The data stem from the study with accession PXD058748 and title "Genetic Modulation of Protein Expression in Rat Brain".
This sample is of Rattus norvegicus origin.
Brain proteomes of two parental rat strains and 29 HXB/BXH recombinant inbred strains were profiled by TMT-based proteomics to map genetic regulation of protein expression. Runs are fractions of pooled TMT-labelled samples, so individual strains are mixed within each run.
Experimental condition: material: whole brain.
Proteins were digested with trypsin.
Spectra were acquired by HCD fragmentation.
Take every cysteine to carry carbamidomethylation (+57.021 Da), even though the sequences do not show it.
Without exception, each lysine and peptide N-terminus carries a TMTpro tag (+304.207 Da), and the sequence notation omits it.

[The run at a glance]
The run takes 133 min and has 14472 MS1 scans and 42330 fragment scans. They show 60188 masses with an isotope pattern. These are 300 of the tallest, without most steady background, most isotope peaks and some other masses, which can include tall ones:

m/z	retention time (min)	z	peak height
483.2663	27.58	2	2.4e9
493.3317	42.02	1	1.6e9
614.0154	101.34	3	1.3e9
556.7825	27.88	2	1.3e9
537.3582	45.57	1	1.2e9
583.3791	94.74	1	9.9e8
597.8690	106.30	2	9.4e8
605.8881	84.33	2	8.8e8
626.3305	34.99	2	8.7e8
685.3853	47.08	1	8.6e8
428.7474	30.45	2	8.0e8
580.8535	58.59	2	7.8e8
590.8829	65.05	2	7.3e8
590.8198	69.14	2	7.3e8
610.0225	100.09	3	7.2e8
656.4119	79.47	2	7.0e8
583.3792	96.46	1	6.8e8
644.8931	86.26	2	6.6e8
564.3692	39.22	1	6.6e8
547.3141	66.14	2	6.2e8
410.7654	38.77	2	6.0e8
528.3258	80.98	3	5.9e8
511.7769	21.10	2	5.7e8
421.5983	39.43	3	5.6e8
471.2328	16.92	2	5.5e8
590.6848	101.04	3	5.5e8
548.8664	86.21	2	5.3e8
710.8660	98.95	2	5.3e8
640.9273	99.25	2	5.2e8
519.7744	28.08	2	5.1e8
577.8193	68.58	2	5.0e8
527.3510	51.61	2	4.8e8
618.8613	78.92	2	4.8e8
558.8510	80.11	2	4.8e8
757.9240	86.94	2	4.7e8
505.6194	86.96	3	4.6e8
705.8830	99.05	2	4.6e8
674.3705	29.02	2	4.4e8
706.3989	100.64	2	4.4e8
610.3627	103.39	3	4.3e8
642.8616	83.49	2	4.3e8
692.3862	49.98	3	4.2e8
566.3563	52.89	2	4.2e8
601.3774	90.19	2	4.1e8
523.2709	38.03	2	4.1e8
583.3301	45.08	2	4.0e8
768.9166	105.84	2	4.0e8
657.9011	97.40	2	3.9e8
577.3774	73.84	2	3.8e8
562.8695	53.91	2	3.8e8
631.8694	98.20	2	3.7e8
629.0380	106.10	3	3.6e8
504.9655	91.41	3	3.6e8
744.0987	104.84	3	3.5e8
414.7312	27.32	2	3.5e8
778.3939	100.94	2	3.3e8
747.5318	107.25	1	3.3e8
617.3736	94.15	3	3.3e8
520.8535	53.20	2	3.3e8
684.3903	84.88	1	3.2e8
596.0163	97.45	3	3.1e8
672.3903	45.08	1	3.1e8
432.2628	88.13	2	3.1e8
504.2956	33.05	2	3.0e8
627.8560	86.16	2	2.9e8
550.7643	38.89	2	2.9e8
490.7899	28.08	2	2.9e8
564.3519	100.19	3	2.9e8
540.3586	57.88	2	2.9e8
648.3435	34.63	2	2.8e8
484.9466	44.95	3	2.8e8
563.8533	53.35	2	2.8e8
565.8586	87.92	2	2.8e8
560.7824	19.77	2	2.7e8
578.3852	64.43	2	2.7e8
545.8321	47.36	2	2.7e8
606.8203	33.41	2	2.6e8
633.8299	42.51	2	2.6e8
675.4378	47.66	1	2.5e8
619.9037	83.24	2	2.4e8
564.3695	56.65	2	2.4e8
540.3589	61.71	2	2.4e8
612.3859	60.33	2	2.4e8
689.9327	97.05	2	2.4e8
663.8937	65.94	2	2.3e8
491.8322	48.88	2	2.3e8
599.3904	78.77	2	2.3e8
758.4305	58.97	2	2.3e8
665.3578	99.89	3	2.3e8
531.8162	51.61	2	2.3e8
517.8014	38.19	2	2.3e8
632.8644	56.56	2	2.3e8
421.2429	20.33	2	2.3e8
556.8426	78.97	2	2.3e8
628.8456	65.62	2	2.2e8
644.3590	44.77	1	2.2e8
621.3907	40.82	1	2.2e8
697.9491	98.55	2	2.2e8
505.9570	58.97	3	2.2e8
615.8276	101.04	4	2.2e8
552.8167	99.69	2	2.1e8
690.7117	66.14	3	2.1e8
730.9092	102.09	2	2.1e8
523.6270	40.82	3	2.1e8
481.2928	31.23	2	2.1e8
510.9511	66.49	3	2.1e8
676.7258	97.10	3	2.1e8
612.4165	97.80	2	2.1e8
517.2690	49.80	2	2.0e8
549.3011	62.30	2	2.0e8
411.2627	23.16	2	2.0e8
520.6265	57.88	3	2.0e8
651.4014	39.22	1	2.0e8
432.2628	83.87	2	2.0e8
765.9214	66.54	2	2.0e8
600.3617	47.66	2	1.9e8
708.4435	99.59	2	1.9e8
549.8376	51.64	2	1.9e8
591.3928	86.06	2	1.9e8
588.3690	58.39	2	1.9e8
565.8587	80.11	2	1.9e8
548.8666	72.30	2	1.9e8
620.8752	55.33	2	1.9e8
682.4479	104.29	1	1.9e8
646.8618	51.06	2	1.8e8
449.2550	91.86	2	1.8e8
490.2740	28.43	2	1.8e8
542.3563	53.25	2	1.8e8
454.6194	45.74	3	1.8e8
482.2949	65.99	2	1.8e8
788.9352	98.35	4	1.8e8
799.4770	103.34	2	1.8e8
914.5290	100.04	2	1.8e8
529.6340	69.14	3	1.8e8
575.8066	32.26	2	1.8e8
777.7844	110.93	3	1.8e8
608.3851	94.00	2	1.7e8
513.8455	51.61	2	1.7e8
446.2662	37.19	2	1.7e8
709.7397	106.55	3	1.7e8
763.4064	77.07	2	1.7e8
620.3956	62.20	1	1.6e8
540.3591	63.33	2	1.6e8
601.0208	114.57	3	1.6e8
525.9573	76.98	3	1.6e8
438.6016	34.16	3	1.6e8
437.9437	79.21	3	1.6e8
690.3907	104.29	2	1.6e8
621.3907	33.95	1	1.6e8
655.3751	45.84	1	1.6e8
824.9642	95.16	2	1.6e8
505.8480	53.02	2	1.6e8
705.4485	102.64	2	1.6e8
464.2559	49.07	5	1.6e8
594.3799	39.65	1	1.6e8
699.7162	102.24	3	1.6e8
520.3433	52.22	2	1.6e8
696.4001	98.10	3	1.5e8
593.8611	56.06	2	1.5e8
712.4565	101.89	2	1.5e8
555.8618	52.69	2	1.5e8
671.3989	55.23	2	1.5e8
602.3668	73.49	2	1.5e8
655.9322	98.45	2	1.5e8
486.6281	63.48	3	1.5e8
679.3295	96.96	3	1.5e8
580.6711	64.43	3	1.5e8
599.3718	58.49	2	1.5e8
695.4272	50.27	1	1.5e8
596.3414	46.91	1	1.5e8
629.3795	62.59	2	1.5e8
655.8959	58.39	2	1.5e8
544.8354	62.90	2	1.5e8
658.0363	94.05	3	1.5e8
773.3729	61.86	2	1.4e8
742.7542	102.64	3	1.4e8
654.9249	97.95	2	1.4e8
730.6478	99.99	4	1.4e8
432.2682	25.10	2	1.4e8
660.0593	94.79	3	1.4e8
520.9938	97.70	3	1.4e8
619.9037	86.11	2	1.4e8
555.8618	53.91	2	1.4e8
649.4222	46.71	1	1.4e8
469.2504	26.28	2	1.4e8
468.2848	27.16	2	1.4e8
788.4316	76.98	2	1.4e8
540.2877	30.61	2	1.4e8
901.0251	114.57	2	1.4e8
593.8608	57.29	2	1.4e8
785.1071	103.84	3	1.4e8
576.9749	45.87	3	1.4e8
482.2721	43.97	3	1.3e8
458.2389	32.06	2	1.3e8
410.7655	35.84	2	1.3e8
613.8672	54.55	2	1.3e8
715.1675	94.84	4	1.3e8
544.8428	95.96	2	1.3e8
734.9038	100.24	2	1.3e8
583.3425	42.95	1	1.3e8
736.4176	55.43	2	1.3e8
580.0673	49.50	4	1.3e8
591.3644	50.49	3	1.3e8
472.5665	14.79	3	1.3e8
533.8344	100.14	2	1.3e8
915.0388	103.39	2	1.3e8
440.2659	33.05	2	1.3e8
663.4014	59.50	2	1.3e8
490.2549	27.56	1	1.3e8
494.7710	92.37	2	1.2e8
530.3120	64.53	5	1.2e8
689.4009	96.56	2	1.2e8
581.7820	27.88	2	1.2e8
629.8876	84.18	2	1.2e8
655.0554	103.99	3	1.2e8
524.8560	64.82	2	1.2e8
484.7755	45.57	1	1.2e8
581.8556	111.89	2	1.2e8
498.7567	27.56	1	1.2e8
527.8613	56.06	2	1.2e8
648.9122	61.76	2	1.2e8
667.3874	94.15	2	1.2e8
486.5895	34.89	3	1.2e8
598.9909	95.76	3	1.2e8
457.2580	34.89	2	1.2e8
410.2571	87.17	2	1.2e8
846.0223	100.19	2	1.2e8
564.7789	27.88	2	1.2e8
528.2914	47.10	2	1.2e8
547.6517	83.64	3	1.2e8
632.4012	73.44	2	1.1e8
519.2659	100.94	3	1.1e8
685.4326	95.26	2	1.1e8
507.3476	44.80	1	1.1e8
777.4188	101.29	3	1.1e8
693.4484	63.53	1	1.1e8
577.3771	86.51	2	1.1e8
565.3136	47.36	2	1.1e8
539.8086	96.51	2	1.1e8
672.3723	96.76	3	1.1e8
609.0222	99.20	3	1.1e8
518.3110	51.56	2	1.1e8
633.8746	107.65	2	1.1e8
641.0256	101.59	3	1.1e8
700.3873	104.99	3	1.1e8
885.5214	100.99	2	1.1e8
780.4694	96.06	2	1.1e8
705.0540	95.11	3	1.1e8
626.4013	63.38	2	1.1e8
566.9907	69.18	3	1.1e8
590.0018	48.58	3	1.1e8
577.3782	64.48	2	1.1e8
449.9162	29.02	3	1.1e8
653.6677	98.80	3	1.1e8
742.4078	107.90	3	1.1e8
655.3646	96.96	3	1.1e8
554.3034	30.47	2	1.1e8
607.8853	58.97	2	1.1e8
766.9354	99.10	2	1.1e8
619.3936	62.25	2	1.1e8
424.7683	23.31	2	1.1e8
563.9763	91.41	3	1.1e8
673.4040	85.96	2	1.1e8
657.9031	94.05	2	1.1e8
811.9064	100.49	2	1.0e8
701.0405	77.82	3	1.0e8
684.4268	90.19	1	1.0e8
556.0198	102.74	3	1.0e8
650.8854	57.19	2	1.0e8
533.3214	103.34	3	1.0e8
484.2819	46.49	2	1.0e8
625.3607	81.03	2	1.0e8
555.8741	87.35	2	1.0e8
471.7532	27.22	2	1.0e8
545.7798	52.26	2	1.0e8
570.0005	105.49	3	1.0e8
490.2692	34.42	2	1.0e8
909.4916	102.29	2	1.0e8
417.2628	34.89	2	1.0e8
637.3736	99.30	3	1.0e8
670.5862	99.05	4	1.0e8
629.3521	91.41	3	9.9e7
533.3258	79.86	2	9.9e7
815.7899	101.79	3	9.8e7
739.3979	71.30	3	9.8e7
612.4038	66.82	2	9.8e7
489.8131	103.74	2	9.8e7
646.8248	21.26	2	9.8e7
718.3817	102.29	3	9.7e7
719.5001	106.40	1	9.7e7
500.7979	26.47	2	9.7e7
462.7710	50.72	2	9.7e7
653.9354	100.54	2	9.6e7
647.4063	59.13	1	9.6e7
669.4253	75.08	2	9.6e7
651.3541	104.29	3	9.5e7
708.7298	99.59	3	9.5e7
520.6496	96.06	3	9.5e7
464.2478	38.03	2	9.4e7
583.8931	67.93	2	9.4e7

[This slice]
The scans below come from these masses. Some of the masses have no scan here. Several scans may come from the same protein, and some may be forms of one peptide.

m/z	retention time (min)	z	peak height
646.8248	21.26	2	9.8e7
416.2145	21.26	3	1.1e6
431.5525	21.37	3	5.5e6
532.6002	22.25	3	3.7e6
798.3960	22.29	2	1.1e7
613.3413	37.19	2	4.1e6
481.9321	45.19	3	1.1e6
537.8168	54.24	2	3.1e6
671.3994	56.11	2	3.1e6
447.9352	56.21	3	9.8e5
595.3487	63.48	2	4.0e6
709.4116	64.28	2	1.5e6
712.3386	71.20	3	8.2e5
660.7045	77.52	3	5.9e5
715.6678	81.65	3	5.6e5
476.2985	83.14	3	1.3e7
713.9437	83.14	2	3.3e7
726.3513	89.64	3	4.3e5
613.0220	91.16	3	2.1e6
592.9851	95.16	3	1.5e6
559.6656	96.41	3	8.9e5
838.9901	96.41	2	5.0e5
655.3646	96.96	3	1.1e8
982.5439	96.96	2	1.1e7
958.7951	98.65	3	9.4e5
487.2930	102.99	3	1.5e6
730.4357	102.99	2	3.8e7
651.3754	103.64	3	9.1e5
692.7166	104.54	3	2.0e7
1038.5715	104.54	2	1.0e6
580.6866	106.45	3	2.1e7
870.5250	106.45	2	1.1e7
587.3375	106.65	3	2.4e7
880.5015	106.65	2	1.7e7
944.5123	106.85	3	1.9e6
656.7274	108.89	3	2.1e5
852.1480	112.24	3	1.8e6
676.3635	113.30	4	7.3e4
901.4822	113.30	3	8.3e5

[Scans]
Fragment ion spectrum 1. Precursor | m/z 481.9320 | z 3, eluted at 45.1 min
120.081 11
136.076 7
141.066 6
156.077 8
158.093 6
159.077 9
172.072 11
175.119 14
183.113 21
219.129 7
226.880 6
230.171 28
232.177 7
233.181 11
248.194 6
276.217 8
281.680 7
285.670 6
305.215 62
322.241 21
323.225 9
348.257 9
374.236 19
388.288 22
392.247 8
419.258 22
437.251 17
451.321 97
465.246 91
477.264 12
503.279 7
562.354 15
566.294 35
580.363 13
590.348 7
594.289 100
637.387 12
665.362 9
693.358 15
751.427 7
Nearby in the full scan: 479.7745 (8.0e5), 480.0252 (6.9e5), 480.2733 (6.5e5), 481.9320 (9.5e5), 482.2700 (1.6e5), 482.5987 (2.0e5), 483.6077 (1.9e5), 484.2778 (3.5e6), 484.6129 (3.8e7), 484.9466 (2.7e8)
Matched peaks: 172.072 = int(NG), 281.680 = y2-H2O 2+, 305.215 = tag ion, 437.251 = a1, 451.321 = y1, 465.246 = b1, 562.354 = y2-H2O, 566.294 = a2, 580.363 = y2, 594.289 = b2, 637.387 = y3, 665.362 = a3, 693.358 = b3, 751.427 = y4
Likeliest peptide: CEVNGEK (secure)

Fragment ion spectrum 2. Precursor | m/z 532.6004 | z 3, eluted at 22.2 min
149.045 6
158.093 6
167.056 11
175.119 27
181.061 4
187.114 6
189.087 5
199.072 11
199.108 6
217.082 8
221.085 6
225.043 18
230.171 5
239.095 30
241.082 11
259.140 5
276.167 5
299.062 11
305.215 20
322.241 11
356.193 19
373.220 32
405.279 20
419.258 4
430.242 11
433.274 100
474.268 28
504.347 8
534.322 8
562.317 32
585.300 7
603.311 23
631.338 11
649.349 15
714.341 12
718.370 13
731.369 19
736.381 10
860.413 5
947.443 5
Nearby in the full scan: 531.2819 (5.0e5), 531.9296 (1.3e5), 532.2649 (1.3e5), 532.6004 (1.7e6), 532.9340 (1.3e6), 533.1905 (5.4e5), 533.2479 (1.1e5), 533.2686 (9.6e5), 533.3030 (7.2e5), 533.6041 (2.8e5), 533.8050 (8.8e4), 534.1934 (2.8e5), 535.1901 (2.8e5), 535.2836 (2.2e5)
Matched peaks: 158.093 = y1-NH3, 175.119 = y1, 187.114 = y3 2+, 189.087 = int(ES-CO), 199.072 = int(ES-H2O), 199.108 = int(TP), 217.082 = int(ES), 259.140 = y2-NH3, 276.167 = y2, 305.215 = tag ion, 356.193 = y3-NH3, 373.220 = y3, 405.279 = a1, 433.274 = b1, 474.268 = y4, 534.322 = a2, 562.317 = b2, 585.300 = y5-H2O, 603.311 = y5, 631.338 = b3-H2O, 649.349 = b3, 714.341 = y6-NH3, 718.370 = b4-H2O, 731.369 = y6, 736.381 = b4, 860.413 = y7, 947.443 = y8
Likeliest peptide: QESSEQETPTR (secure)

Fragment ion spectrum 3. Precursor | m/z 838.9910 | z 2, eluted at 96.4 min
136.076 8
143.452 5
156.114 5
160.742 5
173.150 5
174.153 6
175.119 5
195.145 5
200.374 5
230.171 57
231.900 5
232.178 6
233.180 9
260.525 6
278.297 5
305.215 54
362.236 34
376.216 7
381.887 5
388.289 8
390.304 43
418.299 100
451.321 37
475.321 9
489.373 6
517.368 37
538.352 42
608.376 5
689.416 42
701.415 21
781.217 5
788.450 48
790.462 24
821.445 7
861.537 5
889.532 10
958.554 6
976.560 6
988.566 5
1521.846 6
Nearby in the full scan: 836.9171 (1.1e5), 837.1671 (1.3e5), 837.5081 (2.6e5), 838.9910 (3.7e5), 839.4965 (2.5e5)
Matched peaks: 136.076 = imm Y, 305.215 = tag ion, 390.304 = a1, 418.299 = b1, 451.321 = y1, 489.373 = a2, 517.368 = b2, 538.352 = y2, 689.416 = b4, 701.415 = y3, 788.450 = y4, 790.462 = b5, 861.537 = a6, 889.532 = b6, 958.554 = b7-H2O, 976.560 = b7, 988.566 = y6
Likeliest peptide: LVGDTVSYSK (secure)

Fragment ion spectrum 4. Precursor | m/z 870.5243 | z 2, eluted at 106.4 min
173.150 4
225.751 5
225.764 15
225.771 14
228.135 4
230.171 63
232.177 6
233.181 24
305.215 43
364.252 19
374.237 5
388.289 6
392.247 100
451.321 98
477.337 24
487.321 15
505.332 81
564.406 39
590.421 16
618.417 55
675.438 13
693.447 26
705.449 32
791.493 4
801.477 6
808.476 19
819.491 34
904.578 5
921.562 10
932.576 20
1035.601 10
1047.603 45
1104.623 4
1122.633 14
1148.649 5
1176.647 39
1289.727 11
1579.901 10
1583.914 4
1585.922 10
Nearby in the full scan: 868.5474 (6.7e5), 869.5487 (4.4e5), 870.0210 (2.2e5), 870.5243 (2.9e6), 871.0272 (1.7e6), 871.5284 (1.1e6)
Matched peaks: 228.135 = int(NL), 305.215 = tag ion, 364.252 = a1, 392.247 = b1, 451.321 = y1, 477.337 = a2, 487.321 = b2-H2O, 505.332 = b2, 564.406 = y2, 590.421 = a3, 618.417 = b3, 675.438 = y3-H2O, 693.447 = y3, 705.449 = b4, 791.493 = a5, 801.477 = b5-H2O, 808.476 = y4, 819.491 = b5, 904.578 = a6, 921.562 = y5, 932.576 = b6, 1035.601 = y6, 1047.603 = b7, 1104.623 = y7-H2O, 1122.633 = y7, 1148.649 = a8, 1176.647 = b8, 1289.727 = b9
Likeliest peptide: SLLSNLDEIK (secure)

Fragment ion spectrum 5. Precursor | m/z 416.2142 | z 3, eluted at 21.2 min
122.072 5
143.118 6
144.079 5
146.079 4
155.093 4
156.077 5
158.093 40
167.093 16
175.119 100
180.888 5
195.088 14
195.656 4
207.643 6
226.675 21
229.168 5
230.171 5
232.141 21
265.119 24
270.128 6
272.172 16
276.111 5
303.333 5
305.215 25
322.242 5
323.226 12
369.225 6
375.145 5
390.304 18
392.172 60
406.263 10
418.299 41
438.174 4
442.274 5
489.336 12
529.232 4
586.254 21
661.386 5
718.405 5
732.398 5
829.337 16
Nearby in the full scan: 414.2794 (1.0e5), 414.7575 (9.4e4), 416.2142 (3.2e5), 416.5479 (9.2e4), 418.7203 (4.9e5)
Matched peaks: 158.093 = y1-NH3, 167.093 = int(GH-CO), 175.119 = y1, 195.088 = int(GH), 232.141 = y2, 265.119 = y4 2+, 305.215 = tag ion, 375.145 = y3-NH3, 390.304 = a1, 392.172 = y3, 418.299 = b1, 489.336 = b2, 529.232 = y4, 586.254 = y5, 661.386 = b4, 718.405 = b5, 829.337 = y8
Likeliest peptide: IAGDGHCGR (secure)

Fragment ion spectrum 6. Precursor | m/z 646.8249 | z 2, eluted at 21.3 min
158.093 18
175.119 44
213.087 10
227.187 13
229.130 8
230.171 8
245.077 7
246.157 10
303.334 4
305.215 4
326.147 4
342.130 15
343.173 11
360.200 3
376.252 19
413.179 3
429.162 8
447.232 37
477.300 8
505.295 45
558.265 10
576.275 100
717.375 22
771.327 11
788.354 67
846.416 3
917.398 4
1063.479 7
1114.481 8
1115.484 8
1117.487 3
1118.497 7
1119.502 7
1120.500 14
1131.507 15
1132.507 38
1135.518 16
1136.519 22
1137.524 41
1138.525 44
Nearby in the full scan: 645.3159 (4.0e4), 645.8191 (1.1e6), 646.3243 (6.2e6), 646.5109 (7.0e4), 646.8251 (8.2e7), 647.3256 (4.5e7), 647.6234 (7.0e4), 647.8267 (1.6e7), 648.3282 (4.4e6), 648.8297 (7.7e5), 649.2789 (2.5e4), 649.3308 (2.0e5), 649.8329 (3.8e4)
Matched peaks: 158.093 = y1-NH3, 175.119 = y1, 213.087 = int(PD), 229.130 = y2-NH3, 245.077 = int(DE), 246.157 = y2, 305.215 = tag ion, 342.130 = int(EPD), 343.173 = y3-NH3, 360.200 = y3, 376.252 = b1, 429.162 = int(PDES), 447.232 = y4, 477.300 = a2, 505.295 = b2, 558.265 = y5-H2O, 576.275 = y5, 717.375 = b4, 771.327 = y7-NH3, 788.354 = y7, 846.416 = b5, 917.398 = y8
Likeliest peptide: AEPDESNAR (secure)

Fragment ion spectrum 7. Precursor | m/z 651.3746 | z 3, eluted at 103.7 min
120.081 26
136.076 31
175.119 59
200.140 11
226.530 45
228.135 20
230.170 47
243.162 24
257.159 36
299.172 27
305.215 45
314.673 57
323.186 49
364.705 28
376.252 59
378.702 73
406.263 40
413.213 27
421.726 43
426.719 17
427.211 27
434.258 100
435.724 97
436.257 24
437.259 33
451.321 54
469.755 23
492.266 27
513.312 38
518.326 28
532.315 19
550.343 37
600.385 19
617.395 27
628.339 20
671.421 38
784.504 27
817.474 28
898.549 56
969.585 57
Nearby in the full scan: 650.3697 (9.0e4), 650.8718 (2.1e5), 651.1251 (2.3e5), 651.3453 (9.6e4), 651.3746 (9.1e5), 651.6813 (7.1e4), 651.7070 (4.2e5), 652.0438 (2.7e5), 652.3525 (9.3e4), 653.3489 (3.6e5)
Matched peaks: 175.119 = y1, 200.140 = int(NL-CO), 228.135 = int(NL), 257.159 = b2 2+, 299.172 = int(NLA), 305.215 = tag ion, 314.673 = b3 2+, 376.252 = b1, 378.702 = b4 2+, 413.213 = int(NLAN), 426.719 = b5-H2O 2+, 427.211 = b5-NH3 2+, 435.724 = b5 2+, 492.266 = b6 2+, 513.312 = b2, 600.385 = y5, 628.339 = b3, 671.421 = y6, 784.504 = y7, 898.549 = y8, 969.585 = y9
Likeliest peptide: AHDQNLANLALQALR (secure)

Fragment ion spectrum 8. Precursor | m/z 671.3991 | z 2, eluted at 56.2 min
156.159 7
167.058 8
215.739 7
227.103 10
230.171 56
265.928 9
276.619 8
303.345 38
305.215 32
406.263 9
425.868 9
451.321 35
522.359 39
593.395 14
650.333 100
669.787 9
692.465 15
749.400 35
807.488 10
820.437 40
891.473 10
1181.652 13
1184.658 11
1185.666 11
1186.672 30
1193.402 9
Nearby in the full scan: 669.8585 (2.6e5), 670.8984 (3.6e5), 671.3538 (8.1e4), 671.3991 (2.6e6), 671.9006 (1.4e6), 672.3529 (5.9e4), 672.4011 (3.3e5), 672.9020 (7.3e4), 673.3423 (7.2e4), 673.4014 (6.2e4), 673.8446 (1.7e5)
Matched peaks: 305.215 = tag ion, 406.263 = b1, 451.321 = y1, 522.359 = y2, 593.395 = y3, 650.333 = b3, 692.465 = y4, 749.400 = b4, 807.488 = y5, 820.437 = b5, 891.473 = b6
Likeliest peptide: TEDVAAK (secure)

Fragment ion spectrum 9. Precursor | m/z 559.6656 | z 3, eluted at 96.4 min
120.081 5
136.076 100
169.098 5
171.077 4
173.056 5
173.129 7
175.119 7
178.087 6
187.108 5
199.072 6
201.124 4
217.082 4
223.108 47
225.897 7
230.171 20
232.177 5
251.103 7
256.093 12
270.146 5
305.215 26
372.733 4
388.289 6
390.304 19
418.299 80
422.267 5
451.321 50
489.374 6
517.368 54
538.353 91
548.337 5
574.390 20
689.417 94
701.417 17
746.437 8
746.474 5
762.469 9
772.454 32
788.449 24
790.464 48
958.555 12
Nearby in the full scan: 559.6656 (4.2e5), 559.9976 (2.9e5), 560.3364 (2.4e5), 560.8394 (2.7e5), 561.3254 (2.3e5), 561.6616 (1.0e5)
Same neutral mass as scan 3, at another charge and at about the same time. The peaks in common include scan 3's b1, b2, b4, b5, y1, y2, y3 and y4.
Matched peaks: 136.076 = imm Y, 169.098 = int(VS-H2O), 173.056 = int(GD), 173.129 = int(TV-CO), 187.108 = int(VS), 199.072 = int(DT-H2O), 201.124 = int(TV), 217.082 = int(DT), 223.108 = int(SY-CO), 251.103 = int(SY), 305.215 = tag ion, 390.304 = a1, 418.299 = b1, 451.321 = y1, 489.374 = a2, 517.368 = b2, 538.353 = y2, 574.390 = b3, 689.417 = b4, 701.417 = y3, 762.469 = a5, 772.454 = b5-H2O, 788.449 = y4, 790.464 = b5, 958.555 = b7-H2O
Likeliest peptide: LVGDTVSYSK (secure)

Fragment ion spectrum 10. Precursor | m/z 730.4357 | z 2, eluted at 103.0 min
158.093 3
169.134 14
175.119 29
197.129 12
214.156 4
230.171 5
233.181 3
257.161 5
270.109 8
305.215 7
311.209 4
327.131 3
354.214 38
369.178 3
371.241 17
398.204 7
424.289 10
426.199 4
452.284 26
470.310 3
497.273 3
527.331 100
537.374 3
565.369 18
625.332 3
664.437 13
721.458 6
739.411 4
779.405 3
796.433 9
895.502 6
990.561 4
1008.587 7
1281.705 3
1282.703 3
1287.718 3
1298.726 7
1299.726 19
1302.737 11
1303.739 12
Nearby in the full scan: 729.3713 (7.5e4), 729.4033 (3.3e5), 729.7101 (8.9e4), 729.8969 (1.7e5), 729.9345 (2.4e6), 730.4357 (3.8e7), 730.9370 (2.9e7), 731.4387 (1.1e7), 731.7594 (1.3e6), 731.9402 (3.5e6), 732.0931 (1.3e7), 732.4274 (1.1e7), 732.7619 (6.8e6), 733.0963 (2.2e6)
Matched peaks: 158.093 = y1-NH3, 169.134 = int(VP-CO), 175.119 = y1, 197.129 = int(VP), 257.161 = y2-NH3, 270.109 = int(GPD), 305.215 = tag ion, 327.131 = int(GPDG), 354.214 = y3-NH3, 369.178 = int(VGPD), 371.241 = y3, 424.289 = a1, 452.284 = b1, 470.310 = y4, 527.331 = y5, 537.374 = a2, 565.369 = b2, 625.332 = y6-NH3, 664.437 = b3, 721.458 = b4, 739.411 = y7, 779.405 = y8-NH3, 796.433 = y8, 895.502 = y9, 990.561 = b7, 1008.587 = y10
Likeliest peptide: FLVGPDGVPVR (secure)

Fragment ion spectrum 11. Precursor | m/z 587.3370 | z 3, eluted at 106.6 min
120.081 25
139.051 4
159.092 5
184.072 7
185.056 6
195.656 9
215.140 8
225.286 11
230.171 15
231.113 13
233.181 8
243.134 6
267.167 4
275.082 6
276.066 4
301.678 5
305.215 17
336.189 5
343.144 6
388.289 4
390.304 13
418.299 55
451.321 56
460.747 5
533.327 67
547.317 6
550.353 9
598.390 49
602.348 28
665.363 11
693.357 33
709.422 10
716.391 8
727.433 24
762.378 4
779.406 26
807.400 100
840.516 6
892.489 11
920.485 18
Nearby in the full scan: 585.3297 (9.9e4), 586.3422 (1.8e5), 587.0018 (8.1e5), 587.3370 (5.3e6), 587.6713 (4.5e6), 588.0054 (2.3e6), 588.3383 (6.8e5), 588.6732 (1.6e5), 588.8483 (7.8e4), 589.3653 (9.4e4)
Matched peaks: 120.081 = imm F, 215.140 = int(LE-CO), 243.134 = int(LE), 275.082 = int(CN), 276.066 = int(DC), 305.215 = tag ion, 390.304 = a1, 418.299 = b1, 451.321 = y1, 533.327 = b2, 598.390 = y2, 665.363 = a3, 693.357 = b3, 709.422 = y3-H2O, 727.433 = y3, 779.406 = a4, 807.400 = b4, 840.516 = y4, 892.489 = a5, 920.485 = b5
Likeliest peptide: IDCNLLEFK (secure)

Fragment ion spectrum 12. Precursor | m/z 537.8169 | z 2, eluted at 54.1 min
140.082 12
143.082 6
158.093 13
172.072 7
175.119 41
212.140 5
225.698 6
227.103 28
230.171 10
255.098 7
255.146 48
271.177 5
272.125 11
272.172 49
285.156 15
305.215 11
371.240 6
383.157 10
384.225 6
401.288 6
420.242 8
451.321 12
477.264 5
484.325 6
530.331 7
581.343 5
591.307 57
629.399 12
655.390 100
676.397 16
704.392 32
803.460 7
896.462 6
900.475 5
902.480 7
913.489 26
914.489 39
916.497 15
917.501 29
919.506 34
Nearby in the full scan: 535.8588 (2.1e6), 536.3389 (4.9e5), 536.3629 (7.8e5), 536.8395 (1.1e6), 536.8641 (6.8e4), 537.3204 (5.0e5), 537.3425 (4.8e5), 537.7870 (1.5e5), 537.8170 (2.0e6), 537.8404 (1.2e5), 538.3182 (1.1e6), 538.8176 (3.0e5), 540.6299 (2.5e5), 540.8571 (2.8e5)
Matched peaks: 158.093 = y1-NH3, 172.072 = int(GN), 175.119 = y1, 255.146 = y2-NH3, 272.172 = y2, 285.156 = int(GNL), 305.215 = tag ion, 371.240 = y3, 384.225 = int(GNLV), 420.242 = b1, 477.264 = b2, 484.325 = y4, 581.343 = y5-NH3, 591.307 = b3, 655.390 = y6, 676.397 = a4, 704.392 = b4, 803.460 = b5
Likeliest peptide: DGNLVPR (secure)

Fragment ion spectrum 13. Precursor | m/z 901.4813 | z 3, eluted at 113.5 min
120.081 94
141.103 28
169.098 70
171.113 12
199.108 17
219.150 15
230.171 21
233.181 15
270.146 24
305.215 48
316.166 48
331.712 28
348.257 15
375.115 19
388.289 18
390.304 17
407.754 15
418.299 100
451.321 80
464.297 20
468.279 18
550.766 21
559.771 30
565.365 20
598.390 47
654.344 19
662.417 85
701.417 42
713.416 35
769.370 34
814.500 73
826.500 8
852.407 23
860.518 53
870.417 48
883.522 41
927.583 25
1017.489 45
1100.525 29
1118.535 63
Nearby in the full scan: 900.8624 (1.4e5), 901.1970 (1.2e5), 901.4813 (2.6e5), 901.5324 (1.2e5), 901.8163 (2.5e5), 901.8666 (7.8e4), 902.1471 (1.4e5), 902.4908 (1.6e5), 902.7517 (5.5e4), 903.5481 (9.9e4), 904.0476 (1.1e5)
Matched peaks: 120.081 = imm F, 270.146 = int(TPA), 305.215 = tag ion, 316.166 = int(PAF), 451.321 = y1, 468.279 = b1, 598.390 = y2, 654.344 = b3, 713.416 = y3, 769.370 = b4, 826.500 = y4, 852.407 = b5-H2O, 870.417 = b5, 883.522 = y5, 1017.489 = b6, 1100.525 = b7-H2O, 1118.535 = b7
Likeliest peptide: YADDTFTPAFVSTVGIDFK (secure)

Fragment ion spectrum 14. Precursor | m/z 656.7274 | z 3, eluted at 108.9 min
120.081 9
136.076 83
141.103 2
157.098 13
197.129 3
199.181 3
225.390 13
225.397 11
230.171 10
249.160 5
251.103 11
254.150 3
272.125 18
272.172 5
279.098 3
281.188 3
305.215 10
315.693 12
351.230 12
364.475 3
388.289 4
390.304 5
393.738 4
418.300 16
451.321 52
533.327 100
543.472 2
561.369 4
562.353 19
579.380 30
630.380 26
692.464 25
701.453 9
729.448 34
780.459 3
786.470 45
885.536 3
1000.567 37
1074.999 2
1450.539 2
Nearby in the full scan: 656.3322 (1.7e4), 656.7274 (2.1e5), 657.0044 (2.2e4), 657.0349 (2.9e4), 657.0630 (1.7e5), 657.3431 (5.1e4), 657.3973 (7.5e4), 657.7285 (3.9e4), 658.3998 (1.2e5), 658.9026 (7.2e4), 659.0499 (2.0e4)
Matched peaks: 136.076 = imm Y, 157.098 = int(VG), 197.129 = int(PV), 251.103 = int(DY-CO), 254.150 = int(PVG), 272.125 = int(GVD), 279.098 = int(DY), 305.215 = tag ion, 390.304 = a1, 418.300 = b1, 451.321 = y1, 533.327 = b2, 561.369 = y2-H2O, 562.353 = y2-NH3, 579.380 = y2, 630.380 = b3, 692.464 = y3, 701.453 = a4, 729.448 = b4, 786.470 = b5, 885.536 = b6, 1000.567 = b7
Likeliest peptide: IDPVGVDYILQK (secure)

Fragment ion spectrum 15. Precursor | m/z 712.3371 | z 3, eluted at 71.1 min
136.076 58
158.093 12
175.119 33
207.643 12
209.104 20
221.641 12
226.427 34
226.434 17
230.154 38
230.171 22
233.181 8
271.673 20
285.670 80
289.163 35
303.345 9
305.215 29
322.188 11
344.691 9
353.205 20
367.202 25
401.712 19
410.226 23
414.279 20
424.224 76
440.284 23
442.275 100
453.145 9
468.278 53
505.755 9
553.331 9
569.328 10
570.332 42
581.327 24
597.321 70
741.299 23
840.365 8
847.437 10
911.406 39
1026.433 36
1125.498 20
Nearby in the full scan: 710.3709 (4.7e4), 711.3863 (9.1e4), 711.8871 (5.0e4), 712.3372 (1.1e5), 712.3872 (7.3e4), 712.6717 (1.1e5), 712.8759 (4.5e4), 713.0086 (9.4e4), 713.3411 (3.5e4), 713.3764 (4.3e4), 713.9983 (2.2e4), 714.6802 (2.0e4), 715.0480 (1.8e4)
Matched peaks: 136.076 = imm Y, 158.093 = y1-NH3, 175.119 = y1, 221.641 = b1 2+, 285.670 = b2 2+, 289.163 = y2, 305.215 = tag ion, 367.202 = b3 2+, 414.279 = a1, 424.224 = b4 2+, 442.275 = b1, 453.145 = int(CYE), 505.755 = b5 2+, 570.332 = b2, 741.299 = y5, 840.365 = y6, 847.437 = b4, 911.406 = y7, 1026.433 = y8, 1125.498 = y9
Likeliest peptide: HQYNYVDAVCYENR (secure)

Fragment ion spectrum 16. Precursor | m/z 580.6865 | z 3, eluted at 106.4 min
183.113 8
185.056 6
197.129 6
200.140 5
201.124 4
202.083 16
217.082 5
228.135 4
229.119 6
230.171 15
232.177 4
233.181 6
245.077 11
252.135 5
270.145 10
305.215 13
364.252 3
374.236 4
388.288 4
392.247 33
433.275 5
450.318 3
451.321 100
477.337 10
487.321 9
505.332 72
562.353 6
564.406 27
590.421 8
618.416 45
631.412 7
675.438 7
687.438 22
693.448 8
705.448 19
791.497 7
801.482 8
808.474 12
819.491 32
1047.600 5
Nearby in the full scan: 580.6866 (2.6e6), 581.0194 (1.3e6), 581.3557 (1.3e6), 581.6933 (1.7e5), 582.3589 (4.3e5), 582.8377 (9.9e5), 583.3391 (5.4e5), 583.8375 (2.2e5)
The same neutral mass as scan 4, at another charge and at about the same time. Recurring here: scan 4's b3, b4, b5, b7, y1, y2, y3 and y4.
Matched peaks: 183.113 = int(LS-H2O), 200.140 = int(NL-CO), 201.124 = int(LS), 202.083 = int(SN), 217.082 = int(DE-CO), 228.135 = int(NL), 229.119 = int(LD), 245.077 = int(DE), 305.215 = tag ion, 364.252 = a1, 392.247 = b1, 451.321 = y1, 477.337 = a2, 487.321 = b2-H2O, 505.332 = b2, 564.406 = y2, 590.421 = a3, 618.416 = b3, 675.438 = y3-H2O, 687.438 = b4-H2O, 693.448 = y3, 705.448 = b4, 791.497 = a5, 801.482 = b5-H2O, 808.474 = y4, 819.491 = b5, 1047.600 = b7
Likeliest peptide: SLLSNLDEIK (secure)

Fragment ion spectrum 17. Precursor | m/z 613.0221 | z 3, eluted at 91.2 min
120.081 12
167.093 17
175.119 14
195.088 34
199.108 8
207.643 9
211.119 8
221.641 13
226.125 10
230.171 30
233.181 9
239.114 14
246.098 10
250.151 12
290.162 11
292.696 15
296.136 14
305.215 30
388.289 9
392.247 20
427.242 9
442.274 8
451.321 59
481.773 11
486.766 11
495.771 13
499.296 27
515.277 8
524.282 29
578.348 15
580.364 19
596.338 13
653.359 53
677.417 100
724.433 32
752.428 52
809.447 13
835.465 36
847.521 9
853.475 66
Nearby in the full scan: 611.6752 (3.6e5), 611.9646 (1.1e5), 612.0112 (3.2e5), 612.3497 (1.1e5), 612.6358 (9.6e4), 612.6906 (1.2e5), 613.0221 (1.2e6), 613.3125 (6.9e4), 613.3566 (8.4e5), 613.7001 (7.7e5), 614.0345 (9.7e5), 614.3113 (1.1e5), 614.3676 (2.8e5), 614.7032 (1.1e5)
Matched peaks: 120.081 = imm F, 167.093 = int(HG-CO), 195.088 = int(HG), 211.119 = int(TH-CO), 239.114 = int(TH), 296.136 = int(THG), 305.215 = tag ion, 392.247 = b1, 451.321 = y1, 486.766 = b7-H2O 2+, 495.771 = b7 2+, 515.277 = b8-H2O 2+, 524.282 = b8 2+, 580.364 = y2, 596.338 = b3, 653.359 = b4, 677.417 = y3, 724.433 = a5, 752.428 = b5, 835.465 = b6-H2O, 847.521 = y5, 853.475 = b6
Likeliest peptide: SFGGVTHGLPEK (secure)

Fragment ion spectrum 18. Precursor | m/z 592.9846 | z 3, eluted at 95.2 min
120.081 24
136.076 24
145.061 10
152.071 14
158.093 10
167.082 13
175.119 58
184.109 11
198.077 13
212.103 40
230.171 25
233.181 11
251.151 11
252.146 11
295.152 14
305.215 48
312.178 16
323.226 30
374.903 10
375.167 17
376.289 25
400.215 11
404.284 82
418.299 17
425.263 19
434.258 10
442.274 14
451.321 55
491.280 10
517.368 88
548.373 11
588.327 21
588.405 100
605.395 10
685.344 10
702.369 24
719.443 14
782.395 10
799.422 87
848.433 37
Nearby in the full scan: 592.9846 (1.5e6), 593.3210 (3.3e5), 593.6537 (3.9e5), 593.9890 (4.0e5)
Matched peaks: 136.076 = imm Y, 145.061 = int(SG), 158.093 = y1-NH3, 175.119 = y1, 184.109 = int(PN-CO), 212.103 = int(PN), 251.151 = int(LH), 295.152 = y2-NH3, 305.215 = tag ion, 312.178 = y2, 375.167 = int(PNY), 376.289 = a1, 400.215 = y6 2+, 404.284 = b1, 425.263 = y3, 517.368 = b2, 588.327 = y4, 588.405 = b3, 685.344 = y5-NH3, 702.369 = y5, 719.443 = b4, 782.395 = y6-NH3, 799.422 = y6
Likeliest peptide: VLAMSGDPNYLHR (secure)

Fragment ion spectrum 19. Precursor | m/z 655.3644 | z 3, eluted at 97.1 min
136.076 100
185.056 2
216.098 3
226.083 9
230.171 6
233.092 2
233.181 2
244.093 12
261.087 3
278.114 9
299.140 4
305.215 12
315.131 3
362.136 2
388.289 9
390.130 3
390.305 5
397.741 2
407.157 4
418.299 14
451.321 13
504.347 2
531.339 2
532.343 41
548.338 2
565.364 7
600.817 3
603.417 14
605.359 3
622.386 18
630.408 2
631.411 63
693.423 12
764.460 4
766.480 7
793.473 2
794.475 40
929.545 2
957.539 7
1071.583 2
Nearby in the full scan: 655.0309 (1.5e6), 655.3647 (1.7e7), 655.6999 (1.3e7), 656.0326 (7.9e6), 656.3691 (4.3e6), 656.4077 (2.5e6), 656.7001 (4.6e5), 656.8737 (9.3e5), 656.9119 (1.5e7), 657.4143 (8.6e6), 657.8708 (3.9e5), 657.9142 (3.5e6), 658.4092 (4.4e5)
Matched peaks: 136.076 = imm Y, 216.098 = int(NE-CO), 226.083 = int(NE-H2O), 244.093 = int(NE), 278.114 = int(YN), 305.215 = tag ion, 315.131 = int(NEA), 390.305 = a1, 407.157 = int(YNE), 418.299 = b1, 451.321 = y1, 504.347 = a2, 532.343 = b2, 548.338 = y2-NH3, 565.364 = y2, 603.417 = a3, 605.359 = y3-NH3, 622.386 = y3, 631.411 = b3, 693.423 = y4, 764.460 = y5, 766.480 = a4, 794.475 = b4, 929.545 = a5, 957.539 = b5, 1071.583 = b6
Likeliest peptide: INVYYNEAAGNK (secure)

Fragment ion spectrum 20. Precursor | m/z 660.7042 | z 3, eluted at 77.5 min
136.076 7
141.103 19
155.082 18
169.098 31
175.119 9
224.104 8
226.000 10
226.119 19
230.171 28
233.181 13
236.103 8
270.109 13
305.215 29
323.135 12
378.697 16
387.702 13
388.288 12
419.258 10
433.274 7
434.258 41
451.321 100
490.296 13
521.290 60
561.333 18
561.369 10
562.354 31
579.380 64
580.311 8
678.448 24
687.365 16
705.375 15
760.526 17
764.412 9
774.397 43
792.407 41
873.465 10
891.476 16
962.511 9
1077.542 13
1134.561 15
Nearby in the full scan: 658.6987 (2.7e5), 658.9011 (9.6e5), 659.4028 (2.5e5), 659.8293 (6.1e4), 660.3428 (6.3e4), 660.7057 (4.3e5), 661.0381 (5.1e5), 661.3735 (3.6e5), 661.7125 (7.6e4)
Matched peaks: 141.103 = int(PA-CO), 155.082 = int(GP), 169.098 = int(PA), 226.119 = int(GPA), 270.109 = int(DGP), 305.215 = tag ion, 434.258 = b1, 451.321 = y1, 521.290 = b2, 561.369 = y2-H2O, 562.354 = y2-NH3, 579.380 = y2, 678.448 = y3, 687.365 = b4-H2O, 705.375 = b4, 764.412 = a5, 774.397 = b5-H2O, 792.407 = b5, 873.465 = b6-H2O, 891.476 = b6, 962.511 = b7, 1077.542 = b8, 1134.561 = b9
Likeliest peptide: ESPSSVADGPAVQK (secure)

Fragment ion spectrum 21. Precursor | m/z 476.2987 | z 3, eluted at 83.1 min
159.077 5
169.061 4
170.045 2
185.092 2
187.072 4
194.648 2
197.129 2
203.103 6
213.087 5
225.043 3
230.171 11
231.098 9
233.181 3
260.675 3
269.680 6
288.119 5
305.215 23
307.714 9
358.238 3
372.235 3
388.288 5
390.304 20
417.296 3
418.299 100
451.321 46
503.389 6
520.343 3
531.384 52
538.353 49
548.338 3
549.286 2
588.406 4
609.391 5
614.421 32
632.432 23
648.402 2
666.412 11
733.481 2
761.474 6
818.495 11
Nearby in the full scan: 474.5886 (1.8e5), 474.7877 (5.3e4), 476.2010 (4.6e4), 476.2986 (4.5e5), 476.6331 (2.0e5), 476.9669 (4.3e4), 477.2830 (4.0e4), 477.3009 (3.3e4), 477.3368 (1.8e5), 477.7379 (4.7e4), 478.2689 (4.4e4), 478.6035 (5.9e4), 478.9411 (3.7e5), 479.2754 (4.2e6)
Matched peaks: 159.077 = int(AS), 169.061 = int(EG-H2O), 187.072 = int(EG), 203.103 = int(TE-CO), 213.087 = int(TE-H2O), 231.098 = int(TE), 260.675 = y2-H2O 2+, 269.680 = y2 2+, 288.119 = int(TEG), 305.215 = tag ion, 390.304 = a1, 418.299 = b1, 451.321 = y1, 503.389 = a2, 520.343 = y2-H2O, 531.384 = b2, 538.353 = y2, 609.391 = y3, 614.421 = b3-H2O, 632.432 = b3, 648.402 = y4-H2O, 666.412 = y4, 733.481 = a4, 761.474 = b4, 818.495 = b5
Likeliest peptide: LITEGASK (secure)

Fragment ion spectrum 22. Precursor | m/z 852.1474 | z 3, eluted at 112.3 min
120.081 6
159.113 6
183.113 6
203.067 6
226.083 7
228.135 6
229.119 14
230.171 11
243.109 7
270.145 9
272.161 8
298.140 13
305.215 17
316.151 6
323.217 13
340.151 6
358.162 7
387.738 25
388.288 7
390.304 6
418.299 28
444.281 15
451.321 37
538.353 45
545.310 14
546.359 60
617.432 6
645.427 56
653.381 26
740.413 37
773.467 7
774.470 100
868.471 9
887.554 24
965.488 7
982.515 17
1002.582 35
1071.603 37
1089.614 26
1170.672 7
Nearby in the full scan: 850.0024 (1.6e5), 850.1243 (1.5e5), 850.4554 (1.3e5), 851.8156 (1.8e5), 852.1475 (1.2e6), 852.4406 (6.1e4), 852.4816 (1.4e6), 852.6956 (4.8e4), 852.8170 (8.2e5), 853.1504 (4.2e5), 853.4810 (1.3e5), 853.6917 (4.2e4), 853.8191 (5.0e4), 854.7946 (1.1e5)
Matched peaks: 203.067 = int(DS), 228.135 = int(QV), 229.119 = int(VE), 243.109 = int(NQ), 272.161 = int(TGL), 298.140 = int(LDS-H2O), 305.215 = tag ion, 316.151 = int(LDS), 340.151 = int(ELD-H2O), 358.162 = int(ELD), 390.304 = a1, 418.299 = b1, 451.321 = y1, 538.353 = y2, 546.359 = b2, 617.432 = a3, 645.427 = b3, 653.381 = y3, 740.413 = y4, 774.470 = b4, 868.471 = y5, 887.554 = b5, 965.488 = y6-NH3, 982.515 = y6, 1002.582 = b6, 1071.603 = b7-H2O, 1089.614 = b7, 1170.672 = b8-H2O
Likeliest peptide: LQVELDSVTGLLNQSDSK (secure)

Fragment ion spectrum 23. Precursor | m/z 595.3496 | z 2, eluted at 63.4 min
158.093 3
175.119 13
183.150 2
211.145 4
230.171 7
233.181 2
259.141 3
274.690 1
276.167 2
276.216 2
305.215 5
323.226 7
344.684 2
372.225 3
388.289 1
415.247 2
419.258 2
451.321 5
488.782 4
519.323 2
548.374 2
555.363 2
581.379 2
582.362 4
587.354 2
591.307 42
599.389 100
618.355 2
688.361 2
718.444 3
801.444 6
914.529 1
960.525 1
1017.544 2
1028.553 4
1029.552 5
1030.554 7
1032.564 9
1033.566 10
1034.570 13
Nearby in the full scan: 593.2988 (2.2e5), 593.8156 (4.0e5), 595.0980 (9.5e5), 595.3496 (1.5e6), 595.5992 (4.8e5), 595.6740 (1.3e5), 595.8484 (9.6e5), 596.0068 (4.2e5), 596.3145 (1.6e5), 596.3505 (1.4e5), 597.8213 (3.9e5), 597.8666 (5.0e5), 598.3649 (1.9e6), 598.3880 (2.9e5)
Matched peaks: 158.093 = y1-NH3, 175.119 = y1, 183.150 = int(PL-CO), 211.145 = int(PL), 259.141 = y2-NH3, 276.167 = y2, 305.215 = tag ion, 372.225 = y3-NH3, 419.258 = b1, 581.379 = y5-H2O, 582.362 = y5-NH3, 591.307 = b3, 599.389 = y5, 688.361 = b4, 801.444 = b5, 914.529 = b6
Likeliest peptide: NGDPLLTR (secure)

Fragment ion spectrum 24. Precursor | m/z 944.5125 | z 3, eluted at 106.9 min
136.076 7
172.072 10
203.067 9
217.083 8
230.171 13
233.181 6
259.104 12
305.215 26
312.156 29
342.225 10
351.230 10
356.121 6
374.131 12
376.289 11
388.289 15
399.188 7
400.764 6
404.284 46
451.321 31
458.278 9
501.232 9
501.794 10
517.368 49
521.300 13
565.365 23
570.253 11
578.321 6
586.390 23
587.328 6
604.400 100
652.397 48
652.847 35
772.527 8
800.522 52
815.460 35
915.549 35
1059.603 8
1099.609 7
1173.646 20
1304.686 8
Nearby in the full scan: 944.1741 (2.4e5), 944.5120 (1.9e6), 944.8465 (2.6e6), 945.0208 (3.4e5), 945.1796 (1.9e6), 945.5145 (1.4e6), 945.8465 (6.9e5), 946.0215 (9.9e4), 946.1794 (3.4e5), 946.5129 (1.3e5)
Matched peaks: 136.076 = imm Y, 172.072 = int(GN), 203.067 = int(DS), 217.083 = int(SE), 259.104 = int(SGN), 305.215 = tag ion, 312.156 = int(PVD), 374.131 = int(DSGN), 376.289 = a1, 399.188 = int(SPVD), 404.284 = b1, 451.321 = y1, 517.368 = b2, 565.365 = y2, 570.253 = int(PVDSGN), 586.390 = b3-H2O, 604.400 = b3, 652.397 = y3, 772.527 = a5, 800.522 = b5, 815.460 = y4, 915.549 = b6, 1059.603 = b8, 1099.609 = y7, 1173.646 = b9, 1304.686 = b10
Likeliest peptide: VLSPVDSGNMLVSEGNLYSNK (secure)

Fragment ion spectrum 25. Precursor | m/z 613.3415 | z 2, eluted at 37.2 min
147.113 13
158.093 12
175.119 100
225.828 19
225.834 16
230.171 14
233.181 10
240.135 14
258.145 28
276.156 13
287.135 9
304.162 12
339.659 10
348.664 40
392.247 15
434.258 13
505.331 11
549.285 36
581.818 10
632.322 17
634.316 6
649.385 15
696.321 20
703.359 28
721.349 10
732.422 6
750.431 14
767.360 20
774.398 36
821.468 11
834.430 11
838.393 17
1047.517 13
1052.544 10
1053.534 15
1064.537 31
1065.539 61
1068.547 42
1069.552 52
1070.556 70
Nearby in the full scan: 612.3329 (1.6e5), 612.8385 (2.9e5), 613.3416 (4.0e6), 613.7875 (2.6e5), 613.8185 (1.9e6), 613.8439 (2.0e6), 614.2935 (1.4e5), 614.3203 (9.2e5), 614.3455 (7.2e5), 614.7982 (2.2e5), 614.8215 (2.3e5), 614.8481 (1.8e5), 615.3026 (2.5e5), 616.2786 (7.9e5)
Matched peaks: 158.093 = y1-NH3, 175.119 = y1, 240.135 = int(LSG-H2O), 258.145 = int(LSG), 287.135 = y2-NH3, 304.162 = y2, 392.247 = b1, 505.331 = b2, 634.316 = y6, 649.385 = b4, 721.349 = y7, 732.422 = b5-H2O, 750.431 = b5, 821.468 = b6, 834.430 = y8
Likeliest peptide: SLSGTATER (secure)

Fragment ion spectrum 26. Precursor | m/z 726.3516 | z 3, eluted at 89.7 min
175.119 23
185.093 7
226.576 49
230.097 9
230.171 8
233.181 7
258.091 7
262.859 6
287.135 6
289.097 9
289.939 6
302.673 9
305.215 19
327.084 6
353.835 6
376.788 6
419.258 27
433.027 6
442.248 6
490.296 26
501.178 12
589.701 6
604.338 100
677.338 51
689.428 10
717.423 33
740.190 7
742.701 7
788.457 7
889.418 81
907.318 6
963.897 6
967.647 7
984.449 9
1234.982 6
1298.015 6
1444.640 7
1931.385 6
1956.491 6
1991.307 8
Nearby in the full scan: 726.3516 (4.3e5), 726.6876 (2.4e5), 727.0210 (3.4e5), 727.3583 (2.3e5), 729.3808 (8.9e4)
Matched peaks: 175.119 = y1, 230.097 = int(PC-CO), 258.091 = int(PC), 289.097 = int(CGA), 305.215 = tag ion, 419.258 = b1, 490.296 = b2, 501.178 = int(PCGAD), 604.338 = b3, 677.338 = y6, 689.428 = a4, 717.423 = b4, 788.457 = b5, 889.418 = y8
Likeliest peptide: NANLAPCGADPDASWGTR (probable)

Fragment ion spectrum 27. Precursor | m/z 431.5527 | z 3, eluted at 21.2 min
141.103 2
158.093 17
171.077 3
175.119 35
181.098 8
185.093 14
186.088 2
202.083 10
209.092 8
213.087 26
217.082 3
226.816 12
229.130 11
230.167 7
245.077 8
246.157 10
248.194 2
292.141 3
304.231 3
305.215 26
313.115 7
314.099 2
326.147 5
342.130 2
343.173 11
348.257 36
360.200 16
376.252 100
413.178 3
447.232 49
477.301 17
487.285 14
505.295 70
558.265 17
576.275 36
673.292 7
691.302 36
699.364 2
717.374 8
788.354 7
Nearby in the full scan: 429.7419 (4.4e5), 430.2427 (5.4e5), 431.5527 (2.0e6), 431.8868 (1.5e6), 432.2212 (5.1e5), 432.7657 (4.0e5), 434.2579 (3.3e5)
The same neutral mass as scan 6, at another charge and at about the same time. Recurring here: scan 6's b2, b4, y1, y2, y3, y4, y5 and y7.
Matched peaks: 158.093 = y1-NH3, 175.119 = y1, 185.093 = int(PD-CO), 186.088 = int(NA), 202.083 = int(SN), 213.087 = int(PD), 217.082 = int(ES), 229.130 = y2-NH3, 245.077 = int(DE), 246.157 = y2, 305.215 = tag ion, 342.130 = int(EPD), 343.173 = y3-NH3, 348.257 = a1, 360.200 = y3, 376.252 = b1, 447.232 = y4, 477.301 = a2, 487.285 = b2-H2O, 505.295 = b2, 558.265 = y5-H2O, 576.275 = y5, 673.292 = y6-H2O, 691.302 = y6, 699.364 = b4-H2O, 717.374 = b4, 788.354 = y7
Likeliest peptide: AEPDESNAR (secure)

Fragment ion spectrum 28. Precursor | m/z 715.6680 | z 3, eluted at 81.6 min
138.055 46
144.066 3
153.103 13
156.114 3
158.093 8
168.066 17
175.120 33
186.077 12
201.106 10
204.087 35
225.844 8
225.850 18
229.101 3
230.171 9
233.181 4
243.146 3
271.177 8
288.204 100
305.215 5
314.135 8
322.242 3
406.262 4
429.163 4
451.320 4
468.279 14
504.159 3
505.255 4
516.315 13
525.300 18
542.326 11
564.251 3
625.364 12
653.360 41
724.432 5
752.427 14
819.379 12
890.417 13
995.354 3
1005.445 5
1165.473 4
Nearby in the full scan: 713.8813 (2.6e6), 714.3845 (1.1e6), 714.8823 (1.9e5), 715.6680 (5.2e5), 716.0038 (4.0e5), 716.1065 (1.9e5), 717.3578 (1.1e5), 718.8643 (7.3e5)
Matched peaks: 158.093 = y1-NH3, 175.120 = y1, 305.215 = tag ion, 468.279 = b1, 504.159 = int(PMCD), 505.255 = y4, 525.300 = b2, 625.364 = a3, 653.360 = b3, 724.432 = a4, 752.427 = b4, 819.379 = y7, 890.417 = y8, 1005.445 = y9, 1165.473 = y10
Likeliest peptide: YGQVPMCDAGEQCAVR (secure)

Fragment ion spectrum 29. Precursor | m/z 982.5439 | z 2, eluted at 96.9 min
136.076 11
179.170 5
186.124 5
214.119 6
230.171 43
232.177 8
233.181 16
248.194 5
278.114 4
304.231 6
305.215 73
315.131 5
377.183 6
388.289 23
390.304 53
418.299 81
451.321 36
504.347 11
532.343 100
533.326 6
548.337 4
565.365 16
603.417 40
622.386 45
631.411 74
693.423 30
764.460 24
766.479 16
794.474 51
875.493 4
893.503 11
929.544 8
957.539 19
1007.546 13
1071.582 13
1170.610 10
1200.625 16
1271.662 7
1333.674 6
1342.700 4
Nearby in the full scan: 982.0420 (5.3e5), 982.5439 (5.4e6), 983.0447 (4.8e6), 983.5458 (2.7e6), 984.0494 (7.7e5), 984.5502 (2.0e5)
Same neutral mass as scan 19, in a different charge state and at about the same time. Shared peaks include scan 19's b4, b5, b6, y1, y2, y3, y4 and y5.
Matched peaks: 136.076 = imm Y, 186.124 = int(NV-CO), 214.119 = int(NV), 278.114 = int(YN), 305.215 = tag ion, 315.131 = int(NEA), 377.183 = int(NVY), 390.304 = a1, 418.299 = b1, 451.321 = y1, 504.347 = a2, 532.343 = b2, 548.337 = y2-NH3, 565.365 = y2, 603.417 = a3, 622.386 = y3, 631.411 = b3, 693.423 = y4, 764.460 = y5, 766.479 = a4, 794.474 = b4, 875.493 = y6-H2O, 893.503 = y6, 929.544 = a5, 957.539 = b5, 1007.546 = y7, 1071.582 = b6, 1170.610 = y8, 1200.625 = b7, 1271.662 = b8, 1333.674 = y9, 1342.700 = b9
Likeliest peptide: INVYYNEAAGNK (secure)

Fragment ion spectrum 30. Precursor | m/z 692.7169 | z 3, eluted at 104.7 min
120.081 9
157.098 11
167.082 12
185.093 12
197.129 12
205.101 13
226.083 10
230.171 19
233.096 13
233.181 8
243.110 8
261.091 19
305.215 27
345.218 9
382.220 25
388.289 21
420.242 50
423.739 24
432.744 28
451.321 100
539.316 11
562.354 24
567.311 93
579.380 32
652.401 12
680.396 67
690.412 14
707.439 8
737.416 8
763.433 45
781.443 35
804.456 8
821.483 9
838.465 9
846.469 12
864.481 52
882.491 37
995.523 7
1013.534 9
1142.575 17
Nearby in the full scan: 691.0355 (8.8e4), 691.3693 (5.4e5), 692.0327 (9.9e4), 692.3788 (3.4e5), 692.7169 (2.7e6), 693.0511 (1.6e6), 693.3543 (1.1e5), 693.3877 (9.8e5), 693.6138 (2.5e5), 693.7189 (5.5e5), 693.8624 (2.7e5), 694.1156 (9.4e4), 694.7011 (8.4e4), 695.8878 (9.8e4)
Matched peaks: 120.081 = imm F, 205.101 = int(TM-CO), 233.096 = int(TM), 243.110 = int(NQ), 261.091 = int(ME), 305.215 = tag ion, 420.242 = b1, 451.321 = y1, 539.316 = a2, 562.354 = y2-NH3, 567.311 = b2, 579.380 = y2, 652.401 = a3, 680.396 = b3, 690.412 = y3-NH3, 707.439 = y3, 763.433 = b4-H2O, 781.443 = b4, 804.456 = y4-NH3, 821.483 = y4, 864.481 = b5-H2O, 882.491 = b5, 995.523 = b6-H2O, 1013.534 = b6, 1142.575 = b7
Likeliest peptide: DFLTTMELNQQK (secure)

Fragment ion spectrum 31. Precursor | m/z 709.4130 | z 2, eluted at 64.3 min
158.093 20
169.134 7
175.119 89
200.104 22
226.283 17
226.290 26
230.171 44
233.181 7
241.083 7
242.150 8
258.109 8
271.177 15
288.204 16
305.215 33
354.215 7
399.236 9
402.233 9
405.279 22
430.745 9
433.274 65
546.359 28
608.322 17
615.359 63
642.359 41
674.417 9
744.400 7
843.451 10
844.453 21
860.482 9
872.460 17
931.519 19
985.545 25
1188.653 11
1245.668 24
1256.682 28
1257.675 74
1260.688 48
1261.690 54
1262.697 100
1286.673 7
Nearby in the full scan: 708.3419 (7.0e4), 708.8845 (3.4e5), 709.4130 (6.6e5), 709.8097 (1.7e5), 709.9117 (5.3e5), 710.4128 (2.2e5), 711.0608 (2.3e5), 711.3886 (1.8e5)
Matched peaks: 158.093 = y1-NH3, 175.119 = y1, 200.104 = int(AQ), 242.150 = int(LQ), 258.109 = int(QE), 271.177 = y2-NH3, 288.204 = y2, 305.215 = tag ion, 399.236 = y3-NH3, 405.279 = a1, 433.274 = b1, 546.359 = b2, 615.359 = y6, 674.417 = b3, 744.400 = y7, 843.451 = b5-NH3, 860.482 = b5, 872.460 = y8, 931.519 = b6, 985.545 = y9
Likeliest peptide: QLQEGAAQLR (secure)

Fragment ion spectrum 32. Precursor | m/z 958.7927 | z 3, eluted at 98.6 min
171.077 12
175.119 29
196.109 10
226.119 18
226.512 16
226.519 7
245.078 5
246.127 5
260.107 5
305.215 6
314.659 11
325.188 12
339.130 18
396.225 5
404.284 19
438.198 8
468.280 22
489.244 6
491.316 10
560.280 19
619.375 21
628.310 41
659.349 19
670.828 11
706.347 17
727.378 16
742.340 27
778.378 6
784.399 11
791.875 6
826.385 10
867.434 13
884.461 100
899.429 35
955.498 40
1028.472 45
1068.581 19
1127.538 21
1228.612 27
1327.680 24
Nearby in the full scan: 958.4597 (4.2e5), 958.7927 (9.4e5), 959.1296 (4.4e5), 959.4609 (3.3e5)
Matched peaks: 175.119 = y1, 226.119 = int(PQ), 245.078 = int(DE), 260.107 = int(CV), 305.215 = tag ion, 325.188 = int(PQV), 396.225 = int(APQV), 468.280 = b1, 489.244 = y4, 560.280 = y5, 628.310 = b2, 659.349 = y6, 727.378 = b3, 784.399 = b4, 867.434 = y8-NH3, 884.461 = y8, 899.429 = b5, 955.498 = y9, 1028.472 = b6, 1068.581 = y10, 1127.538 = b7, 1228.612 = y11, 1327.680 = y12
Likeliest peptide: YCVGDEVSM(+15.99)ADVCLAPQVANAER (probable)

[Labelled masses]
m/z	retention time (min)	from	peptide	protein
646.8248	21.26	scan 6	AEPDESNAR	Ube2n
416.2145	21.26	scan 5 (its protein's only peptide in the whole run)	IAGDGHCGR	Uba5 (rests on one peptide)
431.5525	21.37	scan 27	AEPDESNAR	Ube2n
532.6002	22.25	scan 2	QESSEQETPTR	Sptbn4
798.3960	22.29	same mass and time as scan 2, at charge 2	QESSEQETPTR	Sptbn4
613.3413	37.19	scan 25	SLSGTATER	Bltp1
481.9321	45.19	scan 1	CEVNGEK	Gpx1
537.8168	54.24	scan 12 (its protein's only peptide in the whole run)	DGNLVPR	Kalrn (or a close relative) (rests on one peptide)
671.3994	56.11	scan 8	TEDVAAK	Gjc2
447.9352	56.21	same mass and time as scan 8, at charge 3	TEDVAAK	Gjc2
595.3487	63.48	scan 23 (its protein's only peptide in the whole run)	NGDPLLTR	Cntn4 (rests on one peptide)
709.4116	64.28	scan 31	QLQEGAAQLR	Sptbn4
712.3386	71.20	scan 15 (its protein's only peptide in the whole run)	HQYNYVDAVCYENR	Lrrc8a (rests on one peptide)
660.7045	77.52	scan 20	ESPSSVADGPAVQK	Bltp1
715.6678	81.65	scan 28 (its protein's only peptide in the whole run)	YGQVPMCDAGEQCAVR	Cartpt (rests on one peptide)
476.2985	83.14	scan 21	LITEGASK	Idh3a
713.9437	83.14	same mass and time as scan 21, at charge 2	LITEGASK	Idh3a
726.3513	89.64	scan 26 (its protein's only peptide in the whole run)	NANLAPCGADPDASWGTR	Ablim2 (rests on one peptide)
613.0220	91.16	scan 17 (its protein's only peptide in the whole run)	SFGGVTHGLPEK	Acadvl (rests on one peptide)
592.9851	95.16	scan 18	VLAMSGDPNYLHR	Ppp2r1a
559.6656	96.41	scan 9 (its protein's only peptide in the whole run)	LVGDTVSYSK	Slc20a2 (rests on one peptide)
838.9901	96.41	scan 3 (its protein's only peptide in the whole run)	LVGDTVSYSK	Slc20a2 (rests on one peptide)
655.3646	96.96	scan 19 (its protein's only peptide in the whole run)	INVYYNEAAGNK	Tubb2a (rests on one peptide)
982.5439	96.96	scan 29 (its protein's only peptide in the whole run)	INVYYNEAAGNK	Tubb2a (rests on one peptide)
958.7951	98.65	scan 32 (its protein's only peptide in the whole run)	YCVGDEVSM(+15.99)ADVCLAPQVANAER	Gstz1 (rests on one peptide)
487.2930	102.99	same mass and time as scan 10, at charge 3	FLVGPDGVPVR	Gpx1
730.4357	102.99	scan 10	FLVGPDGVPVR	Gpx1
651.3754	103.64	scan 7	AHDQNLANLALQALR	Gjc2
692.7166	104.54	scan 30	DFLTTMELNQQK	Sptbn4
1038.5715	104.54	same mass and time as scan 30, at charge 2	DFLTTMELNQQK	Sptbn4
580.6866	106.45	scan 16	SLLSNLDEIK	Pdcd6ip
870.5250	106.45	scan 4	SLLSNLDEIK	Pdcd6ip
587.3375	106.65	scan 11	IDCNLLEFK	Atp6v1c1
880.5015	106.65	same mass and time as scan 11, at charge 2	IDCNLLEFK	Atp6v1c1
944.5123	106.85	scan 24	VLSPVDSGNMLVSEGNLYSNK	Spectrin beta chain (A6HCB4)
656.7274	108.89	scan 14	IDPVGVDYILQK	Bltp1
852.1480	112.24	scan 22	LQVELDSVTGLLNQSDSK	Myh9
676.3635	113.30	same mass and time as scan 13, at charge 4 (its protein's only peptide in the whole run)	YADDTFTPAFVSTVGIDFK	Rab3b (rests on one peptide)
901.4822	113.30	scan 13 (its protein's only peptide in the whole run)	YADDTFTPAFVSTVGIDFK	Rab3b (rests on one peptide)

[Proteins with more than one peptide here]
- Scans 1 and 10: 2 peptides of Glutathione peroxidase 1 (Gpx1, P04041). These scans cover residues 113-119 and 165-175 of its 201 residues.
- Scans 2, 30 and 31: 3 peptides of Spectrin, beta, non-erythrocytic 4 (Sptbn4, A0A0G2K677). These scans cover residues 1287-1298, 1937-1946 and 2347-2357 of its 2609 residues.
- Scans 7 and 8: 2 peptides of Gap junction gamma-2 protein (Gjc2, Q80XF7). These scans cover residues 173-179 and 344-358 of its 440 residues.
- Scans 14, 20 and 25: 3 peptides of Bridge-like lipid transfer protein family member 1 (Bltp1, F1LVK0). These scans cover residues 1251-1264, 3850-3858 and 4980-4991 of its 5042 residues.